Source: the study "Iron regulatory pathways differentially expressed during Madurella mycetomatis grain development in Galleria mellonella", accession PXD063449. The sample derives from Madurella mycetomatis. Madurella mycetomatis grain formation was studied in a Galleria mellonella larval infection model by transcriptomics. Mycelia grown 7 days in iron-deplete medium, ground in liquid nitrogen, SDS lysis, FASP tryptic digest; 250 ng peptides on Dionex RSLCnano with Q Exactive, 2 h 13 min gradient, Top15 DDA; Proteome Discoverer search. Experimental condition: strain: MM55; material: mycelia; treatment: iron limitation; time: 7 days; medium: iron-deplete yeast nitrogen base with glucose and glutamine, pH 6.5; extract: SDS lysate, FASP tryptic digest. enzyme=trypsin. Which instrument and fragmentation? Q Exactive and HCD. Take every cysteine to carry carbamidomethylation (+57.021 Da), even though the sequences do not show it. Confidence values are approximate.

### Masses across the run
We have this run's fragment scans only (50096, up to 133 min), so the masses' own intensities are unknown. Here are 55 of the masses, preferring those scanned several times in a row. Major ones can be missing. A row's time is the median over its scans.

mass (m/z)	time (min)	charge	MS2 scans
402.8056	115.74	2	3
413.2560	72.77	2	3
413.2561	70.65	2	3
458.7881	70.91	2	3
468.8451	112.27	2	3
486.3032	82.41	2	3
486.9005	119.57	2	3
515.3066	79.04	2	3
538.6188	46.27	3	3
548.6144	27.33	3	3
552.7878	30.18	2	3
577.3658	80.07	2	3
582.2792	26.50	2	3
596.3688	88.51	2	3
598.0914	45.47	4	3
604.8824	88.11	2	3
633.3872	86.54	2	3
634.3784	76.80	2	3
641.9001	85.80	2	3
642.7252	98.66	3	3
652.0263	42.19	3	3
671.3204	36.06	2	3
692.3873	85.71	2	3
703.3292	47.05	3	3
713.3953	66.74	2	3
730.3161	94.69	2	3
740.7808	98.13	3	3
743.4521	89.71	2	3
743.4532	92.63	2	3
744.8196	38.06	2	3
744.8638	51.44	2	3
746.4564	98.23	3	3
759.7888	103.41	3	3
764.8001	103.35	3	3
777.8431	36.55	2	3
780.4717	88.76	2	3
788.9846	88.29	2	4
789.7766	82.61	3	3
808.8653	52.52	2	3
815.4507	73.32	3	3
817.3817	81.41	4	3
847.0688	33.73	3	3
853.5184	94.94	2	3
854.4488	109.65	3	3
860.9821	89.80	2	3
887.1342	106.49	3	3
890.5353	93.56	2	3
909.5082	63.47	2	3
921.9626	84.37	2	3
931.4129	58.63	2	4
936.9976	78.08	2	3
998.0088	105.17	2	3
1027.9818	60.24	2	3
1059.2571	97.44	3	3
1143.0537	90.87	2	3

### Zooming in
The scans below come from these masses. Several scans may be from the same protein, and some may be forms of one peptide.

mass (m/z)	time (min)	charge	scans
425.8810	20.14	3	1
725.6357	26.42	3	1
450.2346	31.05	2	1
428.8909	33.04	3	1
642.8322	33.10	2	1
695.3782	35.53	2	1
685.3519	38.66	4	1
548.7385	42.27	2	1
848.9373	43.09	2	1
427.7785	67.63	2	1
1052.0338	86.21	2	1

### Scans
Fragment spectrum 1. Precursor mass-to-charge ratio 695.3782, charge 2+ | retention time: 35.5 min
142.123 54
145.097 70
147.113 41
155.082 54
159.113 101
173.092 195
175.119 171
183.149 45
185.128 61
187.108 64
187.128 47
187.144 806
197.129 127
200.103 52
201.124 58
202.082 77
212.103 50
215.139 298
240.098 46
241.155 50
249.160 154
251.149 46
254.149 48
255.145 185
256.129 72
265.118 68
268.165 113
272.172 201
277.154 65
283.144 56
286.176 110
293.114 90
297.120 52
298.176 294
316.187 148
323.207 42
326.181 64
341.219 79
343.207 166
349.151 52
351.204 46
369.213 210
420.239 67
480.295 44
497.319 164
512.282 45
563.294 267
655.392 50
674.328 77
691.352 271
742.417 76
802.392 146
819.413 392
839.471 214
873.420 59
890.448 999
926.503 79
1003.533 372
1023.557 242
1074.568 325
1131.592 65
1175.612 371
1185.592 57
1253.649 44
Proposed sequence: TLTALAQQGYAPR
Confidence in the match: 0.99
Marked peaks: 175.119 y(1); 272.172 y(2); 343.207 y(3); 563.294 y(5); 691.352 y(6); 819.413 y(7); 890.448 y(8); 1003.533 y(9); 1074.568 y(10); 1175.612 y(11); 215.139 b(2); 316.187 b(3); 255.145 y(2)-NH3; 326.181 y(3)-NH3; 674.328 y(6)-NH3; 802.392 y(7)-NH3; 873.420 y(8)-NH3; 197.129 b(2)-H2O; 298.176 b(3)-H2O; 369.213 b(4)-H2O; 187.144 a(2); 145.097 internal TA-CO; 155.082 internal TA-H2O; 173.092 internal TA; 185.128 internal AL; 200.103 internal AQ; 268.165 internal LTA-H2O; 286.176 internal LTA; 349.151 internal QGY

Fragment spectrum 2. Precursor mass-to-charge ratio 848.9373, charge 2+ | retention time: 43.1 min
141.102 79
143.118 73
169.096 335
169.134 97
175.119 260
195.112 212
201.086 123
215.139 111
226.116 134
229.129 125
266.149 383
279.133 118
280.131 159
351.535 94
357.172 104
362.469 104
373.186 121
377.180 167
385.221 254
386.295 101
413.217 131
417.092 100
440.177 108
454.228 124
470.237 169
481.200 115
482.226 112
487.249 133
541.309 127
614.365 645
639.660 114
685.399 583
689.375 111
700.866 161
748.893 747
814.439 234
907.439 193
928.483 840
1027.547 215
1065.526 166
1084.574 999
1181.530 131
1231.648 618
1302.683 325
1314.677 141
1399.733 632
Proposed sequence: EAPPAFGVNEAPVTAAR
Confidence in the match: 0.99
Marked peaks: 175.119 y(1); 614.365 y(6); 685.399 y(7); 814.439 y(8); 928.483 y(9); 1027.547 y(10); 1084.574 y(11); 1231.648 y(12); 1302.683 y(13); 1399.733 y(14); 748.893 y(15)²⁺; 201.086 b(2); 229.129 y(2)-NH3; 280.131 b(3)-H2O; 377.180 b(4)-H2O; 141.102 internal AP-CO; 169.096 internal AP; 195.112 internal PP; 266.149 internal APP; 373.186 internal PAFG; 413.217 internal PPAF; 470.237 internal PPAFG

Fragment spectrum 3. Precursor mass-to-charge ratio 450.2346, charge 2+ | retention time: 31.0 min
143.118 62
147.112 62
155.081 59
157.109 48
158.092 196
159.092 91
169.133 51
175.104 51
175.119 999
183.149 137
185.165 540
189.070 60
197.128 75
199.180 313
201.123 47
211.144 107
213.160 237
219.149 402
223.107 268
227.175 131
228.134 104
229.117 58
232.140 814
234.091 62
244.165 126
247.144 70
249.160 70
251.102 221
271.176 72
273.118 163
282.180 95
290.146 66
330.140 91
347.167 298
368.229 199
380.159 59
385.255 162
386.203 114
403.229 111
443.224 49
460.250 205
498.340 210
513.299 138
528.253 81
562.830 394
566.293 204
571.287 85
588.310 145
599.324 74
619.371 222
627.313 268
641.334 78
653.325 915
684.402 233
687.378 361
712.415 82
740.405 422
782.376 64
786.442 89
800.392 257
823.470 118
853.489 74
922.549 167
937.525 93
Proposed sequence: VFSYIDR
Confidence in the match: 0.99
Marked peaks: 175.119 y(1); 290.146 y(2); 403.229 y(3); 566.293 y(4); 653.325 y(5); 800.392 y(6); 247.144 b(2); 157.109 y(1)-H2O; 158.092 y(1)-NH3; 273.118 y(2)-NH3; 386.203 y(3)-NH3; 782.376 y(6)-H2O; 219.149 a(2)

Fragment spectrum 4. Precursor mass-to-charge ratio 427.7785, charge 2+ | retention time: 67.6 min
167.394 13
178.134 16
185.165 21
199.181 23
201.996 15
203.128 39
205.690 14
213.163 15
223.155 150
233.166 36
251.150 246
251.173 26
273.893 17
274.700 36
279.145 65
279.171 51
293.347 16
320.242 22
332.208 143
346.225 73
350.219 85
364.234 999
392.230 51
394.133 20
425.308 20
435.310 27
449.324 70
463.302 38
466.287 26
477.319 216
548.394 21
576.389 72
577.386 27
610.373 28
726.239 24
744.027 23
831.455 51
Proposed sequence: IIHIVFI
Confidence in the match: 0.85
Marked peaks: 279.171 y(2); 364.234 b(3); 477.319 b(4); 576.389 b(5); 346.225 b(3)-H2O; 199.181 a(2); 449.324 a(4); 548.394 a(5); 223.155 internal IH-CO; 251.150 internal IH; 350.219 internal HIV; 463.302 internal IHIV

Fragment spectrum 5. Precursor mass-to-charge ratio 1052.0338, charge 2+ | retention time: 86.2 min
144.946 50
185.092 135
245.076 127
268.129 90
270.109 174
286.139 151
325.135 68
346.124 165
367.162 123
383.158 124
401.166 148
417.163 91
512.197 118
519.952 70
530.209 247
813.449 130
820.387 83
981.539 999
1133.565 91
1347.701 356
Proposed sequence: (+42.01)-AATDEILPPGDPAPELLEGR
Confidence in the match: 0.90
Marked peaks: 813.449 y(7); 981.539 y(9); 1347.701 y(13); 185.092 b(2); 286.139 b(3); 401.166 b(4); 530.209 b(5); 268.129 b(3)-H2O; 383.158 b(4)-H2O; 512.197 b(5)-H2O; 245.076 internal DE; 270.109 internal PGD; 346.124 internal TDE; 367.162 internal PPGD; 417.163 internal ATDE

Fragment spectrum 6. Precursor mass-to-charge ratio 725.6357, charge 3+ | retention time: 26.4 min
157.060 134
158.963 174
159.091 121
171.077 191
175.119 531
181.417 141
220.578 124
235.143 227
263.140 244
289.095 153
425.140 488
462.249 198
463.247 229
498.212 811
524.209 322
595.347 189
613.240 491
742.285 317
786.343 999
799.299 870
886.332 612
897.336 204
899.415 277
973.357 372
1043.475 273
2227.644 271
Proposed sequence: YVVHGDDITSDSSGEDCYR
Confidence in the match: 0.99
Marked peaks: 175.119 y(1); 498.212 y(3); 613.240 y(4); 742.285 y(5); 799.299 y(6); 886.332 y(7); 973.357 y(8); 263.140 b(2); 786.343 b(7); 899.415 b(8); 235.143 a(2); 425.140 internal HGDD

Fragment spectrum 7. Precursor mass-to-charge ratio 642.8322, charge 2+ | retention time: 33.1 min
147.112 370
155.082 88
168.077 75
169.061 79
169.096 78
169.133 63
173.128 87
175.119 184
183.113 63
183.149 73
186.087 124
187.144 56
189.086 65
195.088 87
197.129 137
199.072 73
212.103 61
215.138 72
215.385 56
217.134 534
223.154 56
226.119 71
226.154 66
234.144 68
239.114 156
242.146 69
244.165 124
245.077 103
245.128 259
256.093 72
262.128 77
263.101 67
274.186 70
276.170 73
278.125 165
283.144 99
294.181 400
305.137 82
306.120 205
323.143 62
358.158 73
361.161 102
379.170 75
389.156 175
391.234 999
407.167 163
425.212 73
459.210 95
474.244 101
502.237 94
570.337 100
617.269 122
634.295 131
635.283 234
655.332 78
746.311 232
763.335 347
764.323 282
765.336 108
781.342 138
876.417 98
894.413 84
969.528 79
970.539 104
Proposed sequence: QGHTLDEIPFK
Confidence in the match: 0.95
Marked peaks: 147.112 y(1); 294.181 y(2); 391.234 y(3); 186.087 b(2); 323.143 b(3); 781.342 b(7); 276.170 y(2)-H2O; 168.077 b(2)-H2O; 169.061 b(2)-NH3; 305.137 b(3)-H2O; 306.120 b(3)-NH3; 407.167 b(4)-NH3; 634.295 b(6)-H2O; 635.283 b(6)-NH3; 763.335 b(7)-H2O; 764.323 b(7)-NH3; 876.417 b(8)-H2O; 187.144 internal TL-CO; 195.088 internal GH; 197.129 internal TL-H2O; 215.138 internal TL; 217.134 internal PF-CO; 239.114 internal HT; 245.077 internal DE; 245.128 internal PF; 358.158 internal LDE; 459.210 internal TLDE

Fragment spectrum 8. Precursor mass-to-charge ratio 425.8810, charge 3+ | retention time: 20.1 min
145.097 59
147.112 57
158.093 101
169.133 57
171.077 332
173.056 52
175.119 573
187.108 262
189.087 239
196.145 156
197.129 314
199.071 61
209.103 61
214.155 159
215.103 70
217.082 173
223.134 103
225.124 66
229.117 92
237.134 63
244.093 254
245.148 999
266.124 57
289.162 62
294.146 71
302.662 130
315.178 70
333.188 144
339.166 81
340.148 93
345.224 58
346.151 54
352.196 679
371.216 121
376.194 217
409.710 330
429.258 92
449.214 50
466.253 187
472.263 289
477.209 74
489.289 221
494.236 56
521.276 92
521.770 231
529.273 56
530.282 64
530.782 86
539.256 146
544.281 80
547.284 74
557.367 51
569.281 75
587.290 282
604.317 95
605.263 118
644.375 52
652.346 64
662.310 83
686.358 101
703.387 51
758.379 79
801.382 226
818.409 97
Proposed sequence: TDQIDVDTGRR
Confidence in the match: 0.99
Marked peaks: 175.119 y(1); 489.289 y(4); 245.148 y(4)²⁺; 604.317 y(5); 302.662 y(5)²⁺; 703.387 y(6); 352.196 y(6)²⁺; 818.409 y(7); 409.710 y(7)²⁺; 466.253 y(8)²⁺; 530.282 y(9)²⁺; 217.082 b(2); 158.093 y(1)-NH3; 371.216 y(3)-NH3; 472.263 y(4)-NH3; 587.290 y(5)-NH3; 294.146 y(5)-NH3²⁺; 686.358 y(6)-NH3; 801.382 y(7)-NH3; 521.276 y(9)-H2O²⁺; 521.770 y(9)-NH3²⁺; 199.071 b(2)-H2O; 189.087 a(2); 187.108 internal DV-CO; 215.103 internal DV; 229.117 internal ID; 244.093 internal DQ; 315.178 internal TGR

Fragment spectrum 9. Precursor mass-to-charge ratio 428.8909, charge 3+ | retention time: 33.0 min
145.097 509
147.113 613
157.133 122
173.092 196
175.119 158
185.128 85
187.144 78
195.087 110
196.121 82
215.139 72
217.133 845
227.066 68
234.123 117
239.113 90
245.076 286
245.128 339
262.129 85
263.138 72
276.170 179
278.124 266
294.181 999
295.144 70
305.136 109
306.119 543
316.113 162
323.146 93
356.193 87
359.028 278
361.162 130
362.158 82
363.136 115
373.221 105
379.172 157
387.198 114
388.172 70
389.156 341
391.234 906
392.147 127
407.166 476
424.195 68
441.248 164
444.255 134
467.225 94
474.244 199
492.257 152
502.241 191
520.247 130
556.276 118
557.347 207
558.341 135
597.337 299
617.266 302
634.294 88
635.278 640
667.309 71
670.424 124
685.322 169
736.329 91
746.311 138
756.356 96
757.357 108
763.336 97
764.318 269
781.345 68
The same neutral mass as scan 7, in a different charge state and at about the same time. Shared peaks include scan 7's b(3), b(7), y(1), y(2) and y(3).
Proposed sequence: QGHTLDEIPFK
Confidence in the match: 0.95
Marked peaks: 147.113 y(1); 294.181 y(2); 391.234 y(3); 196.121 y(3)²⁺; 323.146 b(3); 424.195 b(4); 781.345 b(7); 276.170 y(2)-H2O; 373.221 y(3)-H2O; 305.136 b(3)-H2O; 306.119 b(3)-NH3; 407.166 b(4)-NH3; 520.247 b(5)-NH3; 634.294 b(6)-H2O; 635.278 b(6)-NH3; 763.336 b(7)-H2O; 764.318 b(7)-NH3; 467.225 internal HTLD

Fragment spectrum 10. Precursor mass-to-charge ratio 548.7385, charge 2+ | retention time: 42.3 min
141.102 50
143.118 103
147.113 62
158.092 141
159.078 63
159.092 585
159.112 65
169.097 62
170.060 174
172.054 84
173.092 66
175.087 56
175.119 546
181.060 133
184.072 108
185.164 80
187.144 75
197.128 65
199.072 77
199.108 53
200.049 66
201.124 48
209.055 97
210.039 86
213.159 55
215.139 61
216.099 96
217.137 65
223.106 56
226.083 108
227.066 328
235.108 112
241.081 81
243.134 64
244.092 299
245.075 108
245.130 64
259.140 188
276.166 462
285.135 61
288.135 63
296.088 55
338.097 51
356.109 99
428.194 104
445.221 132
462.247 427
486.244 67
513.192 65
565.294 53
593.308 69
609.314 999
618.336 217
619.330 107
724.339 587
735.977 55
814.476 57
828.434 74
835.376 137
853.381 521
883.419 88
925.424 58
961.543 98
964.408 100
Proposed sequence: DQEDFWTR
Confidence in the match: 0.99
Marked peaks: 175.119 y(1); 276.166 y(2); 462.247 y(3); 609.314 y(4); 724.339 y(5); 853.381 y(6); 244.092 b(2); 158.092 y(1)-NH3; 259.140 y(2)-NH3; 445.221 y(3)-NH3; 835.376 y(6)-H2O; 964.408 y(7)-NH3; 226.083 b(2)-H2O; 227.066 b(2)-NH3; 356.109 b(3)-NH3; 216.099 a(2); 245.075 internal ED; 288.135 internal WT; 159.092 W immonium

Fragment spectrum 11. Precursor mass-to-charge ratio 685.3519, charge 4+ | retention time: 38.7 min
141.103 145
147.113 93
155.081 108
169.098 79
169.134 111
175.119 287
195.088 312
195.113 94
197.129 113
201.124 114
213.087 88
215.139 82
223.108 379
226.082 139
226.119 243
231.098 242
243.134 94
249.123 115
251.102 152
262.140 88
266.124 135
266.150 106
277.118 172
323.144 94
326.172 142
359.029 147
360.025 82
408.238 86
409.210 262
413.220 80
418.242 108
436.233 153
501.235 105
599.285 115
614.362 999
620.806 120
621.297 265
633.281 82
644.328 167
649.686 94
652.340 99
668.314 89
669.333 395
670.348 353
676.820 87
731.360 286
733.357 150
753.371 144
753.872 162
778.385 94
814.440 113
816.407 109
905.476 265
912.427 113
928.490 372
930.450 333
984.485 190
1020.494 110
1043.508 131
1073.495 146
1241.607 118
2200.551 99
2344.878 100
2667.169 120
Proposed sequence: GHAGLYSPEKEAPPAFGVNEAPVTAAR as its M+2 isotope
Confidence in the match: 0.99
Marked peaks: 175.119 y(1); 418.242 y(4); 614.362 y(6); 814.440 y(8); 928.490 y(9); 195.088 b(2); 266.124 b(3); 323.144 b(4); 436.233 b(5); 599.285 b(6); 912.427 b(9); 620.806 b(12)²⁺; 669.333 b(13)²⁺; 753.371 b(15)²⁺; 668.314 b(7)-H2O; 408.238 a(5); 266.150 internal APP; 413.220 internal PPAF; 753.872 b(15)²⁺+i

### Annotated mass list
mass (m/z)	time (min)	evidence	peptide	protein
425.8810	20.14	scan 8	TDQIDVDTGRR	Amino-acid permease inda1 (A0A175W048)
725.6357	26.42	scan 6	YVVHGDDITSDSSGEDCYR	ethanolamine-phosphate cytidylyltransferase (A0A175VSM3)
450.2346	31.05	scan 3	VFSYIDR	Amino-acid permease inda1 (A0A175W048)
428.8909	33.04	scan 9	QGHTLDEIPFK	Amino-acid permease inda1 (A0A175W048)
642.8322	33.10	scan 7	QGHTLDEIPFK	Amino-acid permease inda1 (A0A175W048)
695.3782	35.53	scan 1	TLTALAQQGYAPR	Amino-acid permease inda1 (A0A175W048)
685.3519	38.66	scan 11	GHAGLYSPEKEAPPAFGVNEAPVTAAR as its M+2 isotope	Amino-acid permease inda1 (A0A175W048)
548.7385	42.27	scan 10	DQEDFWTR	Amino-acid permease inda1 (A0A175W048)
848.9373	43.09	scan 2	EAPPAFGVNEAPVTAAR	Amino-acid permease inda1 (A0A175W048)
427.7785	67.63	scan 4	IIHIVFI	Amino-acid permease inda1 (A0A175W048)
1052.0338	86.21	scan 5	(+42.01)-AATDEILPPGDPAPELLEGR	ethanolamine-phosphate cytidylyltransferase (A0A175VSM3)

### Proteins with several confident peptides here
- Scans 1, 2, 3, 4, 7, 8, 9, 10 and 11: 8 peptides of Amino-acid permease inda1 (MMYC01_206330, A0A175W048). These scans cover residues 8-42, 376-395, 457-467, 535-545 and 568-574 of its 574 residues.
- Scans 5 and 6: 2 peptides of ethanolamine-phosphate cytidylyltransferase (MMYC01_209151, A0A175VSM3). These scans cover residues 2-21 and 106-124 of its 435 residues.